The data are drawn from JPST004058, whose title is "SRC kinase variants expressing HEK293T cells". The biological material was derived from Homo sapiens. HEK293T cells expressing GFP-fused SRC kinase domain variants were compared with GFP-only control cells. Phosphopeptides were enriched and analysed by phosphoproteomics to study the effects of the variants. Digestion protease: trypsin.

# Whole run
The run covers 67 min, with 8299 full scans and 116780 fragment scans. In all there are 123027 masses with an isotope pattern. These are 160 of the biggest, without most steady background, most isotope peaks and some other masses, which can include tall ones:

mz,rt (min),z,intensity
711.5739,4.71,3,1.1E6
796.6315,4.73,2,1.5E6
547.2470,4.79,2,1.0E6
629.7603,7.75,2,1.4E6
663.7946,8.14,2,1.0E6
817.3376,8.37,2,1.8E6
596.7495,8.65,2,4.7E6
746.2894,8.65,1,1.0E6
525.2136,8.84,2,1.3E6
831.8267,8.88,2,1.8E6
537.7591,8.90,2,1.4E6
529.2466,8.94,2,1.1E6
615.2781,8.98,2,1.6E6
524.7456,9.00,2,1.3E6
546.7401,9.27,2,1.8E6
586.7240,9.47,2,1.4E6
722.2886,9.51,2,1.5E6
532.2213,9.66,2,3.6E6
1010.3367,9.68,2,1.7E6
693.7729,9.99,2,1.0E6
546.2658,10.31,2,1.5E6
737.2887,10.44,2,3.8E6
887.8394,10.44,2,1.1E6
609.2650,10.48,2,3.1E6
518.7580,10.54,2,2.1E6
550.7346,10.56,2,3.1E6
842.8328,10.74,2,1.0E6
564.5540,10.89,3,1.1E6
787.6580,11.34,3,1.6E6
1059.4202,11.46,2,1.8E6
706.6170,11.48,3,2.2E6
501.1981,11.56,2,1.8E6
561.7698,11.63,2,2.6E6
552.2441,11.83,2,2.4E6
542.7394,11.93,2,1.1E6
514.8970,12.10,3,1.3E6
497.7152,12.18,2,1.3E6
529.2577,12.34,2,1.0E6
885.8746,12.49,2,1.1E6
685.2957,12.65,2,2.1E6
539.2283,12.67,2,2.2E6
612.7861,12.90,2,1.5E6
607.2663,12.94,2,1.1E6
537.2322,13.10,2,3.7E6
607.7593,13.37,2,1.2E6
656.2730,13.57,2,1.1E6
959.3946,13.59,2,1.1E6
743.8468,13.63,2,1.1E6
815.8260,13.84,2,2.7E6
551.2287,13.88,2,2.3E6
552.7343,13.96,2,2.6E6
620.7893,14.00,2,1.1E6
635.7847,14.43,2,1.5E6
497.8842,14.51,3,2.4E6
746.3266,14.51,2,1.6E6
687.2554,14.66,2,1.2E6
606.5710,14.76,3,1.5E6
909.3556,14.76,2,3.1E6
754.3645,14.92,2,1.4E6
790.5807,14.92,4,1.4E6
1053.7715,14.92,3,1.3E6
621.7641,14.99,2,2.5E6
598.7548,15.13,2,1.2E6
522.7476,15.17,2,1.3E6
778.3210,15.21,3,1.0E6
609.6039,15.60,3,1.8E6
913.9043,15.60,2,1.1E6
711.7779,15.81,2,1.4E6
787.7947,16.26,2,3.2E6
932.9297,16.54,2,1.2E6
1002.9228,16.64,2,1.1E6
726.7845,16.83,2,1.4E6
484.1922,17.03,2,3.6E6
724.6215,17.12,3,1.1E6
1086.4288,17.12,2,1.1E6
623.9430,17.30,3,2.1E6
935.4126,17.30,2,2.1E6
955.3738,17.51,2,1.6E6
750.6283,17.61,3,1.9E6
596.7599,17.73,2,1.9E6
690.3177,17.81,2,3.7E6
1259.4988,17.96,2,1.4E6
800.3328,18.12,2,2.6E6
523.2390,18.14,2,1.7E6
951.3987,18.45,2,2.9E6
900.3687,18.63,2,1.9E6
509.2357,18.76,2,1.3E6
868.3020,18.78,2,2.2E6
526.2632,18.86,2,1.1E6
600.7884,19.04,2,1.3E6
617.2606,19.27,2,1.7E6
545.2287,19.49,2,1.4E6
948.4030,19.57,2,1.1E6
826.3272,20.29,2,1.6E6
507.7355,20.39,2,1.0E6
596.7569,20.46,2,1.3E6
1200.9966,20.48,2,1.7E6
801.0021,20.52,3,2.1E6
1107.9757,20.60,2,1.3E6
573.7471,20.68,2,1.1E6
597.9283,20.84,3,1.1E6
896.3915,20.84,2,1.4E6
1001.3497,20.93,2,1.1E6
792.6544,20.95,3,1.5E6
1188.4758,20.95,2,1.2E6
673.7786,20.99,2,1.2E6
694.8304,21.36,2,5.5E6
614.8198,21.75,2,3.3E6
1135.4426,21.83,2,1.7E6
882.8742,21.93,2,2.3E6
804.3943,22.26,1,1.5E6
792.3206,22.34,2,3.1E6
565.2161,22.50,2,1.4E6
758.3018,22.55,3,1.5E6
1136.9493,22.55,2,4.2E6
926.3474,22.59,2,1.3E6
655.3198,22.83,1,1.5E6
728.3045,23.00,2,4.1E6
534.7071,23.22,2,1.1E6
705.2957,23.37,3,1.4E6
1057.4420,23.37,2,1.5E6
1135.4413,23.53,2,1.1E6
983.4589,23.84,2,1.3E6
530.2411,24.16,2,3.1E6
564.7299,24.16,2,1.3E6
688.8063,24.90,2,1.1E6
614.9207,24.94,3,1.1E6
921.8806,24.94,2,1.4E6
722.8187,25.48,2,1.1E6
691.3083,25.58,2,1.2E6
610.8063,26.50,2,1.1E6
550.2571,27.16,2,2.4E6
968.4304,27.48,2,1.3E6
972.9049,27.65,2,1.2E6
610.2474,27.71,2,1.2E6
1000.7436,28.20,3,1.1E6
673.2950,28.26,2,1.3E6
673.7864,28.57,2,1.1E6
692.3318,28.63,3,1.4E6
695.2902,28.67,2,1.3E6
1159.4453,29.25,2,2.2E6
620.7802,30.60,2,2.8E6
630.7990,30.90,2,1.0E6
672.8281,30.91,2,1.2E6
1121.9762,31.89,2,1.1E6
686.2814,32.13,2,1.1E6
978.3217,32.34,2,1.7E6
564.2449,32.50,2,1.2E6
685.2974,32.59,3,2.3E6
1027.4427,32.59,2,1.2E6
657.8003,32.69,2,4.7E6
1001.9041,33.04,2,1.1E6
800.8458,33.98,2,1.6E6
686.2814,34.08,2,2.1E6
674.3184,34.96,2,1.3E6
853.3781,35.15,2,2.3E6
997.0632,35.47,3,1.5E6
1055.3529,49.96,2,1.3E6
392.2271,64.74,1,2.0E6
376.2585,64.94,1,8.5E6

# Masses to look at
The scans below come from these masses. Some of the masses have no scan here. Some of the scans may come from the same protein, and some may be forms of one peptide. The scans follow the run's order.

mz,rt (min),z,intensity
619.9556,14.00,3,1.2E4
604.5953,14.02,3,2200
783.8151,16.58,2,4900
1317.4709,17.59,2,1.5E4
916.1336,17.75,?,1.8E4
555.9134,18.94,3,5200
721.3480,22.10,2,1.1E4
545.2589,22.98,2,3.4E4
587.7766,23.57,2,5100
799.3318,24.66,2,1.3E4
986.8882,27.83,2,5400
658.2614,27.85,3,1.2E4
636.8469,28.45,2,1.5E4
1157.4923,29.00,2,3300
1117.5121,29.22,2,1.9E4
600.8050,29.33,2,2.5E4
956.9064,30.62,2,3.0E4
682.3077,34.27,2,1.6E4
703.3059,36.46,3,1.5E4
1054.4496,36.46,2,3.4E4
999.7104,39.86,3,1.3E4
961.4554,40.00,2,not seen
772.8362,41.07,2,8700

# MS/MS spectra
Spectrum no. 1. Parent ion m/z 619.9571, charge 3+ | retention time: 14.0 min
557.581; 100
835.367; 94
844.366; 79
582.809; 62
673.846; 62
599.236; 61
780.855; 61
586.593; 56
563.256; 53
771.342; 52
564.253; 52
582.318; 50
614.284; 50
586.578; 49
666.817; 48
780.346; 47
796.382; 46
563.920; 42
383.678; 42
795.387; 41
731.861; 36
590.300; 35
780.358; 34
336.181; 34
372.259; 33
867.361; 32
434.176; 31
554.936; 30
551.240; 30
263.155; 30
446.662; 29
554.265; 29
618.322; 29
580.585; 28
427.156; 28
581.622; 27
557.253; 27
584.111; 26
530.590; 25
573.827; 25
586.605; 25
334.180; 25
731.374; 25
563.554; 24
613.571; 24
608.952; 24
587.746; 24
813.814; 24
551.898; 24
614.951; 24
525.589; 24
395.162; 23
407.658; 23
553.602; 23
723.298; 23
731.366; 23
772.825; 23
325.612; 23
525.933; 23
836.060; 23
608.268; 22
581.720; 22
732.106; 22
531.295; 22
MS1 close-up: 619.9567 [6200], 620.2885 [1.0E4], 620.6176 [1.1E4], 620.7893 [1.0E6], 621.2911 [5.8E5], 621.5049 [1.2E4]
Putative peptide: GIQDNS[Phospho]PQHSVENKPK
Certainty: strong, 85%
Also possible: GIQDNSPQHS[Phospho]VENKPK, very weak, 5%
These differ only in where the modification sits.
From: Coiled-coil domain-containing protein 138 (CCDC138, Q96M89)
Peak labels (best match): 372.259 -> y3, 563.256 -> y14+++, 582.318 -> y10++, 614.284 -> precursor-NH3+++, 673.846 -> y12-H3PO4++, 731.366 -> y13-H3PO4++, 731.861 -> y13-H3PO4++ 13C, 771.342 -> y13-H2O++, 780.346 -> y13++, 795.387 -> y14-H3PO4++, 835.367 -> y14-H2O++, 844.366 -> y14++

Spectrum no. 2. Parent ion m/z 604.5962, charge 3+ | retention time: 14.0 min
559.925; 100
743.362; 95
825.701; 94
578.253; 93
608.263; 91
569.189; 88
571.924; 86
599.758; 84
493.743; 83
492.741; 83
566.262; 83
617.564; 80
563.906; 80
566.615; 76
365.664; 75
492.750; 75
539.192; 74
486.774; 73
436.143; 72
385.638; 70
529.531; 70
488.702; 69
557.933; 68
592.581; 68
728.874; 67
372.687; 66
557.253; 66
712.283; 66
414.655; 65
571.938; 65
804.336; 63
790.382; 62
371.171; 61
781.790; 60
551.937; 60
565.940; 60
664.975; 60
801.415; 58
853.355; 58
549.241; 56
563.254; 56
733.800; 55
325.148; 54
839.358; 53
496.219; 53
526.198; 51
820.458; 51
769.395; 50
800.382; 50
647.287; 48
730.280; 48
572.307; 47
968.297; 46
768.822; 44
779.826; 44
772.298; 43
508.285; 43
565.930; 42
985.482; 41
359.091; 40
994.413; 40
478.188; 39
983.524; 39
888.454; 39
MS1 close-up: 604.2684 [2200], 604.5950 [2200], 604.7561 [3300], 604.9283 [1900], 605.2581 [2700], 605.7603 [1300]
Putative peptide: HPSHSTT[Phospho]PSGPGDEVAR
Certainty: weak, 50%
Also possible: HPS[Phospho]HSTTPSGPGDEVAR, very weak, 15%; HPSHS[Phospho]TTPSGPGDEVAR, very weak, 15%; HPSHST[Phospho]TPSGPGDEVAR, very weak, 5%
These differ only in where the modification sits.
From: Arfaptin-2 (ARFIP2, P53365)
Peak labels (best match): 365.664 -> b7-H3PO4++, 414.655 -> b7++, 492.741 -> y10++, 526.198 -> b10-H2O++, 563.254 -> b12-H3PO4++, 571.938 -> precursor-H3PO4+++, 647.287 -> b6, 743.362 -> y7, 800.382 -> y8

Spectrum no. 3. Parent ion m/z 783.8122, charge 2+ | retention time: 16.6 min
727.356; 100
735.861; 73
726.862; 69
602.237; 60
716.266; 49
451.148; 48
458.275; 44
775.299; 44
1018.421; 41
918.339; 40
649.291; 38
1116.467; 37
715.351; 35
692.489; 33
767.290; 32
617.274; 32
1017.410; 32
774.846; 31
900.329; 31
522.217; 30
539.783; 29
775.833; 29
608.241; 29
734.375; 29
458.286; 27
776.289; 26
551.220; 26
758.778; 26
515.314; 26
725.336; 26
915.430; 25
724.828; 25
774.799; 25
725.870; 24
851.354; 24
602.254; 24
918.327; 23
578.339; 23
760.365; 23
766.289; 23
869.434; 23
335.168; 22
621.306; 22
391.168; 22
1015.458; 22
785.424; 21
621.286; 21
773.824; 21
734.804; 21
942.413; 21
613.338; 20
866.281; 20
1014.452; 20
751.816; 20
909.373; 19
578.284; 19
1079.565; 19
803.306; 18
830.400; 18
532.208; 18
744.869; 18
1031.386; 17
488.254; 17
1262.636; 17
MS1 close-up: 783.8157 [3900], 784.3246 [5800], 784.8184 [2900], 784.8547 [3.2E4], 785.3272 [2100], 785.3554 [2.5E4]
Putative peptide: M[Oxidation]SSEVVDSNPY[Phospho]SR
Certainty: very strong, 99%
Also possible: none close
From: Ubiquitin-like modifier-activating enzyme 5 (UBA5, Q9GZZ9)
Peak labels: 451.148 -> b4, 532.208 -> b5-H2O, 602.237 -> y4, 649.291 -> b6, 716.266 -> y5, 751.816 -> precursor-CH4SO++, 774.799 -> precursor-H2O++, 775.299 -> precursor-NH3++, 803.306 -> y6, 851.354 -> b8, 900.329 -> y7-H2O, 918.339 -> y7, 1017.410 -> y8, 1116.467 -> y9

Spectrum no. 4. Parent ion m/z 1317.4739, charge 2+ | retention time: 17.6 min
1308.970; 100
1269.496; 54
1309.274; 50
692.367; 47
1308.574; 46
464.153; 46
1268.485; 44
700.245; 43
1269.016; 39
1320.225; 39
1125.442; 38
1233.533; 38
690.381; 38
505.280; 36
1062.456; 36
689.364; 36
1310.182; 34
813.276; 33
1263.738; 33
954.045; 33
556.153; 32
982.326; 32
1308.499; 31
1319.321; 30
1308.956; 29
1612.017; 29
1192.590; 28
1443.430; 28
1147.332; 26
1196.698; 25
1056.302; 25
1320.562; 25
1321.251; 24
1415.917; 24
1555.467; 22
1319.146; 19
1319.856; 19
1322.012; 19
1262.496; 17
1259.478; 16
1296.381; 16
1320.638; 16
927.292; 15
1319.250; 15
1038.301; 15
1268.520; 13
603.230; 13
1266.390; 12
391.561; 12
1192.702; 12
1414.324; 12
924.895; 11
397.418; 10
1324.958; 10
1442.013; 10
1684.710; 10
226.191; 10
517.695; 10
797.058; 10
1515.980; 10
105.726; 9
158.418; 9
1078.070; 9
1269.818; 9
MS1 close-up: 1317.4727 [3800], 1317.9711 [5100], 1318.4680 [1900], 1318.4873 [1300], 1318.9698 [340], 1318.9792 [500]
Putative peptide: EQES[Phospho]DEEEEEEEEDEPSGATTR
Certainty: strong, 90%
Also possible: none close
From: Biorientation of chromosomes in cell division protein 1-like 1 (BOD1L1, Q8NFC6)
Peak labels: 505.280 -> y5, 689.364 -> y7, 700.245 -> b6-H3PO4, 1038.301 -> b8-H2O, 1056.302 -> b8, 1062.456 -> y10, 1268.485 -> precursor-H3PO4++, 1296.381 -> b10-H2O, 1308.956 -> precursor-NH3++, 1320.562 -> y12, 1443.430 -> b11, 1555.467 -> b12-NH3

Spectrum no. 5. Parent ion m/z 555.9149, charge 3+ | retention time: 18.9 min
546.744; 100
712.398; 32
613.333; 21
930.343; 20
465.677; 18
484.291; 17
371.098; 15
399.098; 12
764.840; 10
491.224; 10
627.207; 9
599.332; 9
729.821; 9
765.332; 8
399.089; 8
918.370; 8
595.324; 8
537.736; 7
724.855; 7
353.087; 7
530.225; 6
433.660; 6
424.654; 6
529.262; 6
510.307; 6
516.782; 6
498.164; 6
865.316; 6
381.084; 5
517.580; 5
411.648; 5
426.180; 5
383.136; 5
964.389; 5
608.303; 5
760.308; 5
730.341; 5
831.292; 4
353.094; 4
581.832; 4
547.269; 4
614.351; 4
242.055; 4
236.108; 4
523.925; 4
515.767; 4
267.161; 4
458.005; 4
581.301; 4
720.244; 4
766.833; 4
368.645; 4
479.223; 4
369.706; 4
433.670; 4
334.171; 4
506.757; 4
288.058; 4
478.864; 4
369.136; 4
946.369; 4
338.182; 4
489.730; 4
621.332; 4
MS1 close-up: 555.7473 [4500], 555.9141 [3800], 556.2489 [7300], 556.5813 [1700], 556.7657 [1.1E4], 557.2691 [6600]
Putative peptide: HAYVHKPY[Phospho]LY[Phospho]SK
Certainty: moderate, 80%
Also possible: HAYVHKPY[Phospho]LYS[Phospho]K, very weak, 5%
These differ only in where the modification sits.
From: Biorientation of chromosomes in cell division protein 1-like 1 (BOD1L1, Q8NFC6)
Peak labels (best match): 465.677 -> y6++, 530.225 -> b8-NH3++, 608.303 -> b5, 760.308 -> b11++, 764.840 -> y11++, 930.343 -> y6

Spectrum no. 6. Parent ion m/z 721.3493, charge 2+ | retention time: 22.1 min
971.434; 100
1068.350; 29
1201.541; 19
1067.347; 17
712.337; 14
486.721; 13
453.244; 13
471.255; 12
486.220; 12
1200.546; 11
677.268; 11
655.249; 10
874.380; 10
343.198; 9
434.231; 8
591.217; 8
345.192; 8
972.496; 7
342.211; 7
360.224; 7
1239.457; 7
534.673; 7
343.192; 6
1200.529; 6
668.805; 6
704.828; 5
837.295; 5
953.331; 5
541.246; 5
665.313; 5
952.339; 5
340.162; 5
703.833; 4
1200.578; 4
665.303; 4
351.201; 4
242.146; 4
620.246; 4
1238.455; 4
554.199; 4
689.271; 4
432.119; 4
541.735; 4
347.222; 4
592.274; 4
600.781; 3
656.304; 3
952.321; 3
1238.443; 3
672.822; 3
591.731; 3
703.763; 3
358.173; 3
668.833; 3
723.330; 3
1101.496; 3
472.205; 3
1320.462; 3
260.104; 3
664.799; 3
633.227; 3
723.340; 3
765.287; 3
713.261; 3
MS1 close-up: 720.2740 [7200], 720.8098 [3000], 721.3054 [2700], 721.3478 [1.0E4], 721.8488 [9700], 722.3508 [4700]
Putative peptide: IQTQPGY[Phospho]ANTLR
Certainty: strong, 85%
Also possible: none close
From: Solute carrier family 25 member 3 (SLC25A3, Q00325)
Peak labels: 242.146 -> b2, 340.162 -> internal QTQ-H2O, 343.198 -> b3, 358.173 -> internal QTQ, 453.244 -> b4-H2O, 471.255 -> b4, 486.220 -> y8++, 486.721 -> y8++ 13C, 541.246 -> y9-H2O++, 541.735 -> y9-NH3++, 600.781 -> y10++, 664.799 -> y11++, 665.303 -> y11++ 13C, 712.337 -> precursor-H2O++, 874.380 -> y7, 971.434 -> y8, 1200.546 -> y10

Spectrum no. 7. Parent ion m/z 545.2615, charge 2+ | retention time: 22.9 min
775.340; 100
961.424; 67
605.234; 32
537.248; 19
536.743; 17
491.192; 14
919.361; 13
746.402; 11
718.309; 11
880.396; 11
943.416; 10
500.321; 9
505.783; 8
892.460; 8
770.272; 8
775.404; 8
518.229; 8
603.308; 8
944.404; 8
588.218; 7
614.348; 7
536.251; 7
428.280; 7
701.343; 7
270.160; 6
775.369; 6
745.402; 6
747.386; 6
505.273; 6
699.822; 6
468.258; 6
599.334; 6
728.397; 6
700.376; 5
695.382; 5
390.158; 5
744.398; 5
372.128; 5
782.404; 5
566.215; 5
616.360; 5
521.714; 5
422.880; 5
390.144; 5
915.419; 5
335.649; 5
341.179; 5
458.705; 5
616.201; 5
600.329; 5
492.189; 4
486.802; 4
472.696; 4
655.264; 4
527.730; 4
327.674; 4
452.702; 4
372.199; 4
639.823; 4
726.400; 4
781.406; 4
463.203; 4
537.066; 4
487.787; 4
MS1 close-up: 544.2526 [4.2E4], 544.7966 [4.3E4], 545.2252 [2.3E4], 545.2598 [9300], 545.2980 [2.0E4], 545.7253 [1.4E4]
Putative peptide: KWGINTY[Phospho]K
Certainty: very strong, 99%
Also possible: none close
From: Arfaptin-2 (ARFIP2, P53365)
Peak labels: 372.199 -> b3, 390.144 -> y2, 463.203 -> b7-H2O++, 468.258 -> b4-NH3, 472.696 -> y7-NH3++, 491.192 -> y3, 536.251 -> precursor-H2O++, 536.743 -> precursor-NH3++, 537.248 -> precursor-NH3++ 13C, 588.218 -> y4-NH3, 599.334 -> b5, 605.234 -> y4, 700.376 -> b6, 718.309 -> y5, 775.340 -> y6, 915.419 -> a7, 943.416 -> b7, 944.404 -> y7-NH3, 961.424 -> y7

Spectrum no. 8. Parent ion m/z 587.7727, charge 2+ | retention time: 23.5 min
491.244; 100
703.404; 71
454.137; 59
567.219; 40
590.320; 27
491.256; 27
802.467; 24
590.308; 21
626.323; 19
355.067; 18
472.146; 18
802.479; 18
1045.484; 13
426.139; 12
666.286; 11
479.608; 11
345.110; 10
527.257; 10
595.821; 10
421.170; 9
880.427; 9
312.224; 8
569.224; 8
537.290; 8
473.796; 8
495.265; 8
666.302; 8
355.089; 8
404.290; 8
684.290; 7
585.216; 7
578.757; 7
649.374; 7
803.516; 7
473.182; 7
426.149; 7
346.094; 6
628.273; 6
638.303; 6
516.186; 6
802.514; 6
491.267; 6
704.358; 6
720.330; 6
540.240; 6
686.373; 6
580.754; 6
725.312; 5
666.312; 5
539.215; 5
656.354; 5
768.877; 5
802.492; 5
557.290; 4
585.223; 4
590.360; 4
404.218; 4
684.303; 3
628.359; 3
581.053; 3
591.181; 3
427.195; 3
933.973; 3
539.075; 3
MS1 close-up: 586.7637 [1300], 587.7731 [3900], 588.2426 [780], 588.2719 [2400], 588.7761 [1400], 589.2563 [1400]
Putative peptide: EY[Phospho]VLVSQEK
Certainty: very strong, 99%
Also possible: none close
From: Zinc finger protein 516 (ZNF516, Q92618)
Peak labels: 312.224 -> internal VLV, 355.067 -> b2-H2O, 404.218 -> y3, 454.137 -> b3-H2O, 472.146 -> b3, 491.244 -> y4, 567.219 -> b4-H2O, 578.757 -> precursor-H2O++, 585.223 -> b4, 590.308 -> y5, 666.286 -> b5-H2O, 684.303 -> b5, 686.373 -> y6-NH3, 703.404 -> y6, 802.467 -> y7, 1045.484 -> y8

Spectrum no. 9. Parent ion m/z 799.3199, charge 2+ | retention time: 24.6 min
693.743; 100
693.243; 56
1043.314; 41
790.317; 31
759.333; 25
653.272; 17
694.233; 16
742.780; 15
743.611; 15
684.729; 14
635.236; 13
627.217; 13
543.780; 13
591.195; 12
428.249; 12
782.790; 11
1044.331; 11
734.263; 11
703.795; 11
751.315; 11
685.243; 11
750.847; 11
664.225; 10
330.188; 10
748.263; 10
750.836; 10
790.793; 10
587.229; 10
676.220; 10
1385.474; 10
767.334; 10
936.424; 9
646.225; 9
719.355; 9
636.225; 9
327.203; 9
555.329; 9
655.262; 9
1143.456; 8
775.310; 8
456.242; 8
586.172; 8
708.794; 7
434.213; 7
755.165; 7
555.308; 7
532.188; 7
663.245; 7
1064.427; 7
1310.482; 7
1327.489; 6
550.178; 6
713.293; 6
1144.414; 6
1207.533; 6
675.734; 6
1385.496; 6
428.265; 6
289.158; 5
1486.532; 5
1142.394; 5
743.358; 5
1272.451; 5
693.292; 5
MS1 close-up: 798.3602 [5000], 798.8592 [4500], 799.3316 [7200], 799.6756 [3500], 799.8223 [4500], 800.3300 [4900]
Putative peptide: LVNEVY[Phospho]HMY[Phospho]NR
Certainty: very strong, 99%
Also possible: none close
From: Mismatch repair endonuclease PMS2 (PMS2, P54278)
Peak labels: 289.158 -> y2, 327.203 -> b3, 428.249 -> a4, 456.242 -> b4, 532.188 -> y3, 555.308 -> b5, 627.217 -> y8-H2O++, 636.225 -> y8++, 646.225 -> b9-H2O++, 663.245 -> y4, 684.729 -> y9-NH3++, 693.243 -> y9++, 734.263 -> y10-NH3++, 742.780 -> y10++, 755.165 -> internal Y[Phospho]HMY[Phospho], 790.317 -> precursor-H2O++, 790.793 -> precursor-NH3++, 1043.314 -> y6, 1142.394 -> y7, 1385.474 -> y9

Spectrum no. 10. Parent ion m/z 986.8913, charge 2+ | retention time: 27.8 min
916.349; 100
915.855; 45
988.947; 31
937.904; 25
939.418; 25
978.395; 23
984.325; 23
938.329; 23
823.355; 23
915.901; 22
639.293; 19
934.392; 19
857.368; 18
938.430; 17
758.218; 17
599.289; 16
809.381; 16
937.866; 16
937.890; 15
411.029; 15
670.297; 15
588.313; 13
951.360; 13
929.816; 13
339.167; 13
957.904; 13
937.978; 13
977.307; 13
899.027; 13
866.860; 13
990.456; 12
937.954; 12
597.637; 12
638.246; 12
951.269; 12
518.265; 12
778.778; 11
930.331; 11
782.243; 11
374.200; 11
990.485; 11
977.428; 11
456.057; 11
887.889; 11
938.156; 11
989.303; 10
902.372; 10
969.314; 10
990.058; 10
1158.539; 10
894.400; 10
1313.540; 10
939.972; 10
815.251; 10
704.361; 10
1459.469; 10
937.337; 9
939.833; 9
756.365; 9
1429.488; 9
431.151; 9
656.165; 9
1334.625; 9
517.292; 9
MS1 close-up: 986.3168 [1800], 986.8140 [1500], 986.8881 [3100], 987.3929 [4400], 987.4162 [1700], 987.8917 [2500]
Putative peptide: AAPC[Carbamidomethyl]DY[Phospho]GPAPAFY[Phospho]REK
Certainty: strong, 90%
Also possible: none close
From: Homeobox protein Hox-B6 (HOXB6, P17509)
Peak labels: 758.218 -> b6, 815.251 -> b7, 915.855 -> y14++, 937.904 -> precursor-H3PO4++, 951.360 -> y15++, 990.456 -> y7, 1158.539 -> y9

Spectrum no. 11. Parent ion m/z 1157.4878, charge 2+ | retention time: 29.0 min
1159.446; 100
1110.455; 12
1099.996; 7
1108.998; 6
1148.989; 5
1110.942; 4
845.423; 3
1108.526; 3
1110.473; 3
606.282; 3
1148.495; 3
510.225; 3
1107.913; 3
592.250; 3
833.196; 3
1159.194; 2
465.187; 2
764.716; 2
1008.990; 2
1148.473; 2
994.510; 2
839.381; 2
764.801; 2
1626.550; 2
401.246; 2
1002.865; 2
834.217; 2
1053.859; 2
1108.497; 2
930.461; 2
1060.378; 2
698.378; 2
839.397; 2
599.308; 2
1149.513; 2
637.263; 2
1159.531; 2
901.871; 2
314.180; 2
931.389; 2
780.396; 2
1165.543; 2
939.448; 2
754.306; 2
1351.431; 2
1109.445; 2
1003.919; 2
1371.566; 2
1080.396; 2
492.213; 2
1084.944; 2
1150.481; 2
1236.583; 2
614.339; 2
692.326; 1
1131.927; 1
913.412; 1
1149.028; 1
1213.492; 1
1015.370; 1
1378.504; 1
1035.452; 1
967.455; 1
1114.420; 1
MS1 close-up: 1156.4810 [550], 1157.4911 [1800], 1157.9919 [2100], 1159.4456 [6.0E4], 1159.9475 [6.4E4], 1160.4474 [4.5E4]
Putative peptide: VSITSEVESTSNS[Phospho]PSSSS[Phospho]LQK
Certainty: very weak, 20%
Also possible: VSITSEVESTSNS[Phospho]PSSS[Phospho]SLQK, very weak, 20%; VSITSEVESTSNS[Phospho]PSS[Phospho]SSLQK, very weak, 15%; VSITSEVESTSNS[Phospho]PS[Phospho]SSSLQK, very weak, 15%
These differ only in where the modification sits.
From: Copper-transporting ATPase 1 (ATP7A, Q04656), if the peptide is right
Peak labels (best match): 401.246 -> b4, 592.250 -> y11-H3PO4++, 599.308 -> b6-H2O, 698.378 -> b7-H2O, 845.423 -> b8, 913.412 -> y8, 1080.396 -> y9, 1108.497 -> precursor-H3PO4++, 1148.495 -> precursor-H2O++, 1148.989 -> precursor-NH3++, 1371.566 -> y13-H3PO4

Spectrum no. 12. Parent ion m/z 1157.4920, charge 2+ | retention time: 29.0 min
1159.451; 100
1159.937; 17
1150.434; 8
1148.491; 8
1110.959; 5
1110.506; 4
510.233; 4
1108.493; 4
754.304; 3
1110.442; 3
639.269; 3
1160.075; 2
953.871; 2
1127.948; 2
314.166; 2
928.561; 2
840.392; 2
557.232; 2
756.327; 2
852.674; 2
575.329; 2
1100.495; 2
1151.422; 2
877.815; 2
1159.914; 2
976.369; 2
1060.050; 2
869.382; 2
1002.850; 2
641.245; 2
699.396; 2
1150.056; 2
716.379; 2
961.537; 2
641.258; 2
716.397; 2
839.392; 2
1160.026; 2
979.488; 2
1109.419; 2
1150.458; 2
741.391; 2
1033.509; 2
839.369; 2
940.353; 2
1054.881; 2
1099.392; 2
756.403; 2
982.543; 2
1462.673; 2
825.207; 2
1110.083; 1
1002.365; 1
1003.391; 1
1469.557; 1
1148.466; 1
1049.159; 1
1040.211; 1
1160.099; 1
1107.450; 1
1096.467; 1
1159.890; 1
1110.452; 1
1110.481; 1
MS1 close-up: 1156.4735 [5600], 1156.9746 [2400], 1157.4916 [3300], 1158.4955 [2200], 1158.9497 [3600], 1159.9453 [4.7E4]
Putative peptide: VSITSEVESTSNS[Phospho]PSSSS[Phospho]LQK
Certainty: very weak, 10%
Also possible: VSITSEVESTSNS[Phospho]PSSS[Phospho]SLQK, very weak, 10%; VSITSEVESTSNS[Phospho]PSS[Phospho]SSLQK, very weak, 10%; VSITSEVESTSNS[Phospho]PS[Phospho]SSSLQK, very weak, 10%
These differ only in where the modification sits.
From: Copper-transporting ATPase 1 (ATP7A, Q04656), if the peptide is right
Peak labels (best match): 641.245 -> y11++, 716.379 -> b7, 1033.509 -> b10, 1096.467 -> y10-H3PO4, 1108.493 -> precursor-H3PO4++, 1148.491 -> precursor-H2O++, 1469.557 -> y13

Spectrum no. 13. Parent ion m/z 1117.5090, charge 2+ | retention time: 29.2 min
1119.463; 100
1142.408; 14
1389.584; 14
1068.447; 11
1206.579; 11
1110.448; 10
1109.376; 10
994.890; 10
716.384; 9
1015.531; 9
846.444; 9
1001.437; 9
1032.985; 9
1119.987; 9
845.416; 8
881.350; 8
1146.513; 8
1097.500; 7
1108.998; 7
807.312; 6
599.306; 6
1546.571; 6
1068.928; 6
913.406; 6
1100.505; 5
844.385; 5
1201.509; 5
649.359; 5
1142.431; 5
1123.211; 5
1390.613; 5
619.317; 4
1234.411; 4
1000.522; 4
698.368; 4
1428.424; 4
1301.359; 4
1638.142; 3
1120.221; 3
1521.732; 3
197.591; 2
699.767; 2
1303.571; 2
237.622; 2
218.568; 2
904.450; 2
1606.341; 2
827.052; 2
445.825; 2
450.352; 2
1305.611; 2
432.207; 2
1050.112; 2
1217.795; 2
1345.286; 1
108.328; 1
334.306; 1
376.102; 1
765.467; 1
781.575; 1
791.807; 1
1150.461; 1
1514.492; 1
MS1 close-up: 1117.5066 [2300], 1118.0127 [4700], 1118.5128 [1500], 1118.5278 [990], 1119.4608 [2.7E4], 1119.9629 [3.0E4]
Putative peptide: VSITSEVESTSNSPS[Phospho]SSSLQK
Certainty: weak, 40%
Also possible: VSITSEVESTSNSPSSSS[Phospho]LQK, very weak, 20%; VSITSEVESTSNSPSSS[Phospho]SLQK, very weak, 15%; VSITSEVESTSNSPSS[Phospho]SSLQK, very weak, 10%
These differ only in where the modification sits.
From: Copper-transporting ATPase 1 (ATP7A, Q04656), if the peptide is right
Peak labels (best match): 599.306 -> b6-H2O, 649.359 -> y6, 698.368 -> b7-H2O, 716.384 -> b7, 845.416 -> b8, 913.406 -> y8, 1108.998 -> precursor-NH3++, 1201.509 -> y11, 1389.584 -> y13

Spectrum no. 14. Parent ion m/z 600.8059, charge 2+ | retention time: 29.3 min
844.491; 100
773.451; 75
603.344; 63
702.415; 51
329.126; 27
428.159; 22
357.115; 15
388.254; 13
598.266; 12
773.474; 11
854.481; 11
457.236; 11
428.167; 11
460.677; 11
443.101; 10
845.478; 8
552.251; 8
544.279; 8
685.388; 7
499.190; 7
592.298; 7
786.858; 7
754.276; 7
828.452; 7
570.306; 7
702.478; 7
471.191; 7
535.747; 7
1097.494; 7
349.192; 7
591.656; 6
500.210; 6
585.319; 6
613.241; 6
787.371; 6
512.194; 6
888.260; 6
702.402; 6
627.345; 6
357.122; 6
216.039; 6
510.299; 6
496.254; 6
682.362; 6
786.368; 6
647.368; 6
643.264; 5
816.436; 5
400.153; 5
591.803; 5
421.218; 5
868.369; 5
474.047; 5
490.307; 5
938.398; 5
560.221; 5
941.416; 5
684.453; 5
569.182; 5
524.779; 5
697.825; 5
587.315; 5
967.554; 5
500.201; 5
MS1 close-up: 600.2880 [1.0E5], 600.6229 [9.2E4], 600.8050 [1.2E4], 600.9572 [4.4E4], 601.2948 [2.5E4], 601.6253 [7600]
Putative peptide: Y[Phospho]LAAVNTGAIK
Certainty: very strong, 99%
Also possible: none close
From: Biorientation of chromosomes in cell division protein 1-like 1 (BOD1L1, Q8NFC6)
Peak labels: 216.039 -> a1, 329.126 -> a2, 357.122 -> b2, 388.254 -> y4, 428.159 -> b3, 499.190 -> b4, 591.803 -> precursor-H2O++, 592.298 -> precursor-NH3++, 598.266 -> b5, 603.344 -> y6, 685.388 -> y7-NH3, 702.415 -> y7, 773.451 -> y8, 844.491 -> y9, 941.416 -> b9

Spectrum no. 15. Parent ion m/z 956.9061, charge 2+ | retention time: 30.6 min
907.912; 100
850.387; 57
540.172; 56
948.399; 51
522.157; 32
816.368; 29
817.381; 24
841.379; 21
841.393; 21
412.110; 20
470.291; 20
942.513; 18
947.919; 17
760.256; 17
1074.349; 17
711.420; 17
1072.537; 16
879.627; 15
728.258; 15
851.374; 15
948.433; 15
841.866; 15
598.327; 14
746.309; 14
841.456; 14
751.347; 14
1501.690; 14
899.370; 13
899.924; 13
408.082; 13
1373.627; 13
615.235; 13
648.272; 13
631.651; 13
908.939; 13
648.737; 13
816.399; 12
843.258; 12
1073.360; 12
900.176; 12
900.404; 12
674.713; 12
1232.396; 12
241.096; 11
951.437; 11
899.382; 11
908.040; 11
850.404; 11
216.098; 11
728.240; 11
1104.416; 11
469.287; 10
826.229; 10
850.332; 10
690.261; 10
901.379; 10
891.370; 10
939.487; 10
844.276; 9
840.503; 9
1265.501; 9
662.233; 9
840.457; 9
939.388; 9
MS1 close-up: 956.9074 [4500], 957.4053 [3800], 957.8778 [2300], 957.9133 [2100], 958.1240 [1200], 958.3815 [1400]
Putative peptide: RQLAELETEDGMQES[Phospho]P
Certainty: very strong, 99%
Also possible: none close
From: Myotubularin-related protein 9 (MTMR9, Q96QG7)
Peak labels: 412.110 -> y3, 469.287 -> b4, 522.157 -> y4-H2O, 540.172 -> y4, 598.327 -> b5, 711.420 -> b6, 728.240 -> y6, 751.347 -> b13++, 826.229 -> y7-NH3, 840.457 -> b7, 843.258 -> y7, 850.387 -> b15-H3PO4++, 899.370 -> b15++, 907.912 -> precursor-H3PO4++, 948.399 -> precursor-NH3++, 1073.360 -> y9, 1104.416 -> y10-H3PO4, 1373.627 -> b12, 1501.690 -> b13

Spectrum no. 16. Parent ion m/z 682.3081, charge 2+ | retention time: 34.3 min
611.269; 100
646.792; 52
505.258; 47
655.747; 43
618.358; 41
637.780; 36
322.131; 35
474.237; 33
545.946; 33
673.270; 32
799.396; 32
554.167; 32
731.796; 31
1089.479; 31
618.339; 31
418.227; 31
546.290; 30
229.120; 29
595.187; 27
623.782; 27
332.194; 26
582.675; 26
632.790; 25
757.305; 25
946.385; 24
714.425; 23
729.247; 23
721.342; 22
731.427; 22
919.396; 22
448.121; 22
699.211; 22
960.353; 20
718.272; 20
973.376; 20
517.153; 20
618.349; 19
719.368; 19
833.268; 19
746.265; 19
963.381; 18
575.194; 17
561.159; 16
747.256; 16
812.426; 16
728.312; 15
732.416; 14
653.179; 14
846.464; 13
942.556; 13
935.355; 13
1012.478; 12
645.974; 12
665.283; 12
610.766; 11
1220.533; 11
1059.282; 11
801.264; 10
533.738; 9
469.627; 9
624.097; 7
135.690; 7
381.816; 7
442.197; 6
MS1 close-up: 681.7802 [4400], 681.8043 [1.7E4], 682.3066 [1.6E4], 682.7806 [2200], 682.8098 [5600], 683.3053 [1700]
Putative peptide: AAMY[Phospho]DIISSPSK isolated at M+1
Certainty: strong, 90%
Also possible: AS[Phospho]INS[Phospho]LLSDKR, very weak, 5%
The evidence is split between these peptides.
From: Nipped-B-like protein (NIPBL, Q6KC79)
Peak labels (best match): 418.227 -> y4, 505.258 -> y5, 517.153 -> b4, 610.766 -> y10++, 611.269 -> y10++ 13C, 618.349 -> y6, 637.780 -> y11-NH3++, 731.427 -> y7, 846.464 -> y8, 1089.479 -> y9, 1220.533 -> y10

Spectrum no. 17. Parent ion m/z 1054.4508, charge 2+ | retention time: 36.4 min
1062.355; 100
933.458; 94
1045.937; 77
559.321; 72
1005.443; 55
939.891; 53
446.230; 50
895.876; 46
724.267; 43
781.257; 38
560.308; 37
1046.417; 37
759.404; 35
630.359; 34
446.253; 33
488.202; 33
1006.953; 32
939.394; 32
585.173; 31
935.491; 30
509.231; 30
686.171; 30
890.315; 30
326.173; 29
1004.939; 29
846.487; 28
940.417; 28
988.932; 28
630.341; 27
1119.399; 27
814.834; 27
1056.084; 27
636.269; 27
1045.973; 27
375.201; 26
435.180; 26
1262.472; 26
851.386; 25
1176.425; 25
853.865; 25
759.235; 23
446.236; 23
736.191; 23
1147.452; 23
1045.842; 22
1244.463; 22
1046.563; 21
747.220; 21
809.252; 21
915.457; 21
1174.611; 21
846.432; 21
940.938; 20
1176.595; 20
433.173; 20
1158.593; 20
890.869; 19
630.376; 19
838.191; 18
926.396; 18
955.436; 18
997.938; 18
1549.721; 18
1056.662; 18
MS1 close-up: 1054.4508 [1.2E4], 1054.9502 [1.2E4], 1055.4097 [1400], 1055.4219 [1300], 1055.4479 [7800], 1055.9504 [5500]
Putative peptide: MVSDEY[Phospho]EQLSSEALEAAR
Certainty: strong, 90%
Also possible: MVS[Phospho]DEYEQLSSEALEAAR, very weak, 10%
These differ only in where the modification sits.
From: Large ribosomal subunit protein uL16 (RPL10, P27635) (or a close relative)
Peak labels (best match): 433.173 -> b4, 446.236 -> y4, 559.321 -> y5, 630.359 -> y6, 759.404 -> y7, 846.432 -> y8, 895.876 -> y15++, 915.457 -> y9-H2O, 933.458 -> y9, 939.394 -> y16++, 939.891 -> y16++ 13C, 988.932 -> y17++, 1045.937 -> precursor-NH3++, 1046.563 -> y10, 1062.355 -> b8, 1174.611 -> y11, 1244.463 -> b10-H2O, 1262.472 -> b10

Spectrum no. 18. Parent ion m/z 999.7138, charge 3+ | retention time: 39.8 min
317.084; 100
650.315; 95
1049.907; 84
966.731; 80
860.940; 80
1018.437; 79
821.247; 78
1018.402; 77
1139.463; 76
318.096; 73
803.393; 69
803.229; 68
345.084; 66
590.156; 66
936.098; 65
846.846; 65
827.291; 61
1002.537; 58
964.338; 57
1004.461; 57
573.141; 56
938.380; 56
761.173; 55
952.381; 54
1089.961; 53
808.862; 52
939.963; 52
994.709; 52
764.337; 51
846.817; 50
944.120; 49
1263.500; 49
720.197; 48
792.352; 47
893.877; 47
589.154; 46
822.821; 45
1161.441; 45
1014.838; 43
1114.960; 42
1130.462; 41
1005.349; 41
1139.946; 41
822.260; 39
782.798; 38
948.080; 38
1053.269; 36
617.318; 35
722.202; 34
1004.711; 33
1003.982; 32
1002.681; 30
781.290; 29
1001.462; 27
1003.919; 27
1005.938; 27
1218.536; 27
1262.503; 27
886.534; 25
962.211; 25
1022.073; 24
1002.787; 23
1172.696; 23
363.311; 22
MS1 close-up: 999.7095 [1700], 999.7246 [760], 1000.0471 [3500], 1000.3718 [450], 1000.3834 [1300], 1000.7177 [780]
Putative peptide: TY[Phospho]EDMTLEELEDHEDEFNEEDER
Certainty: strong, 90%
Also possible: none close
From: Phosducin-like protein 3 (PDCL3, Q9H2J4)
Peak labels: 317.084 -> a2, 345.084 -> b2, 589.154 -> b4, 720.197 -> b5, 803.229 -> b6-H2O, 821.247 -> b6, 846.817 -> y13++, 938.380 -> y7, 1130.462 -> y18-H2O++, 1139.463 -> y18++, 1262.503 -> y20++

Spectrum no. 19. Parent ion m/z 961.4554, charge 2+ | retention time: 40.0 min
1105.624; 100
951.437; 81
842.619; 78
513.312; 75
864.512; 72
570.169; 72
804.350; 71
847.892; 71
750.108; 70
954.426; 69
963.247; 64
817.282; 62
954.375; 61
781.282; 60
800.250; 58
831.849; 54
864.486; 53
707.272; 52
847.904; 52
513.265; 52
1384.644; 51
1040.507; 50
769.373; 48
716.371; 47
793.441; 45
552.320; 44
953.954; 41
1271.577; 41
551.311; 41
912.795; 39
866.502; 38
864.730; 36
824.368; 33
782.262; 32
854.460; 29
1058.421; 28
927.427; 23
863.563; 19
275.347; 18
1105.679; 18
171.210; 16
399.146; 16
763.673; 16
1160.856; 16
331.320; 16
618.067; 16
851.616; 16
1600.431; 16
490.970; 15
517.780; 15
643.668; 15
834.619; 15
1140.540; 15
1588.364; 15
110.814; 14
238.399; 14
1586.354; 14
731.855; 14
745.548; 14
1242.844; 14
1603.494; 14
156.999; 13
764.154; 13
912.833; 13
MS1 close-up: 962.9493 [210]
Putative peptide: ETY[Phospho]NTQQLALEQLYK
Certainty: strong, 90%
Also possible: none close
From: Intersectin-2 (ITSN2, Q9NZM3)
Peak labels: 551.311 -> y4, 570.169 -> b4-H2O, 716.371 -> y12-NH3++, 793.441 -> y6, 800.250 -> b6-NH3, 817.282 -> b6, 864.486 -> y7, 1058.421 -> b8, 1105.624 -> y9

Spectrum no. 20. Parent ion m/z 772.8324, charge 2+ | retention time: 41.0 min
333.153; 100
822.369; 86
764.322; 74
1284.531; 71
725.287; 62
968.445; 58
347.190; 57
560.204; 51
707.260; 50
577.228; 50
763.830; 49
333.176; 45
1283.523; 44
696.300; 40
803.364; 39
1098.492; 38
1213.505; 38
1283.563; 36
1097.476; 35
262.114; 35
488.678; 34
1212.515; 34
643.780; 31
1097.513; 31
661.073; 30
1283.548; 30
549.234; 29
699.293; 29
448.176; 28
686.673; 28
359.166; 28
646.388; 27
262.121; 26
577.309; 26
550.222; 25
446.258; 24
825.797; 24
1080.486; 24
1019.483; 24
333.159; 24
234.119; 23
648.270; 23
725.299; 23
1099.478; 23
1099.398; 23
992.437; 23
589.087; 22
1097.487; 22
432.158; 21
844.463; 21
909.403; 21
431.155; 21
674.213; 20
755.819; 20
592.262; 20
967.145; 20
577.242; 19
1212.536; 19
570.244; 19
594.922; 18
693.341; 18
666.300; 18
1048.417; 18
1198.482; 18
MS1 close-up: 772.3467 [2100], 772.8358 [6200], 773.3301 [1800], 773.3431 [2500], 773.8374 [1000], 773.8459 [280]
Putative peptide: FNADEFEDMVAEK
Certainty: very strong, 99%
Also possible: none close
From: Large ribosomal subunit protein uL16 (RPL10, P27635)
Peak labels: 234.119 -> a2, 262.121 -> b2, 333.153 -> b3, 347.190 -> y3, 431.155 -> b4-NH3, 446.258 -> y4, 448.176 -> b4, 549.234 -> y9++, 560.204 -> b5-NH3, 577.228 -> b5, 577.309 -> y5, 699.293 -> y12++, 707.260 -> b6-NH3, 763.830 -> precursor-H2O++, 764.322 -> precursor-NH3++, 803.364 -> y7-H2O, 968.445 -> y8, 1097.487 -> y9, 1099.398 -> b9, 1198.482 -> b10, 1212.515 -> y10, 1283.548 -> y11

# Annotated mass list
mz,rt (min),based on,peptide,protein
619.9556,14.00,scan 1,GIQDNS[Phospho]PQHSVENKPK (site uncertain),CCDC138
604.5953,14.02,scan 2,HPSHSTT[Phospho]PSGPGDEVAR (site uncertain),ARFIP2
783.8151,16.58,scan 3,M[Oxidation]SSEVVDSNPY[Phospho]SR,UBA5
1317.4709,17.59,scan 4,EQES[Phospho]DEEEEEEEEDEPSGATTR,BOD1L1
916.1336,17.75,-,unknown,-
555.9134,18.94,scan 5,HAYVHKPY[Phospho]LY[Phospho]SK (site uncertain),BOD1L1
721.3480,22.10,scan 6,IQTQPGY[Phospho]ANTLR,SLC25A3
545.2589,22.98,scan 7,KWGINTY[Phospho]K,ARFIP2
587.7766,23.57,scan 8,EY[Phospho]VLVSQEK,ZNF516
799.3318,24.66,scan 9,LVNEVY[Phospho]HMY[Phospho]NR,PMS2
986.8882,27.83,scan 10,AAPC[Carbamidomethyl]DY[Phospho]GPAPAFY[Phospho]REK,HOXB6
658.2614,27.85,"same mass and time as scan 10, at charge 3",AAPC[Carbamidomethyl]DY[Phospho]GPAPAFY[Phospho]REK,HOXB6
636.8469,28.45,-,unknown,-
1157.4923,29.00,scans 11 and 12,VSITSEVESTSNS[Phospho]PSSSS[Phospho]LQK (only a guess),"ATP7A, if the peptide is right"
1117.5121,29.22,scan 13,VSITSEVESTSNSPS[Phospho]SSSLQK (only a guess),"ATP7A, if the peptide is right"
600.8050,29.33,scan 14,Y[Phospho]LAAVNTGAIK,BOD1L1
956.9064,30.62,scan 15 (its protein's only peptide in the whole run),RQLAELETEDGMQES[Phospho]P,MTMR9 (rests on one peptide)
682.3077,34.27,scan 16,AAMY[Phospho]DIISSPSK isolated at M+1,NIPBL
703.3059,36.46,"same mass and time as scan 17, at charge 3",MVSDEY[Phospho]EQLSSEALEAAR (site uncertain),RPL10 (or a close relative)
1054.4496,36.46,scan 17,MVSDEY[Phospho]EQLSSEALEAAR (site uncertain),RPL10 (or a close relative)
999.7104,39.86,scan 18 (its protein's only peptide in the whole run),TY[Phospho]EDMTLEELEDHEDEFNEEDER,PDCL3 (rests on one peptide)
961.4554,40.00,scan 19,ETY[Phospho]NTQQLALEQLYK,ITSN2
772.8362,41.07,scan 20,FNADEFEDMVAEK,RPL10

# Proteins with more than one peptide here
- Scans 2 and 7: 2 peptides of Arfaptin-2 (ARFIP2, P53365). These scans cover residues 70-86 and 98-105 of its 341 residues.
- Scans 4, 5 and 14: 3 peptides of Biorientation of chromosomes in cell division protein 1-like 1 (BOD1L1, Q8NFC6). These scans cover residues 468-479, 2525-2535 and 2983-3004 of its 3051 residues.
- Scans 17 and 20: 2 peptides of Large ribosomal subunit protein uL16 (RPL10, P27635). These scans cover residues 52-69 and 176-188 of its 214 residues. 1 of the peptides could also come from a close relative.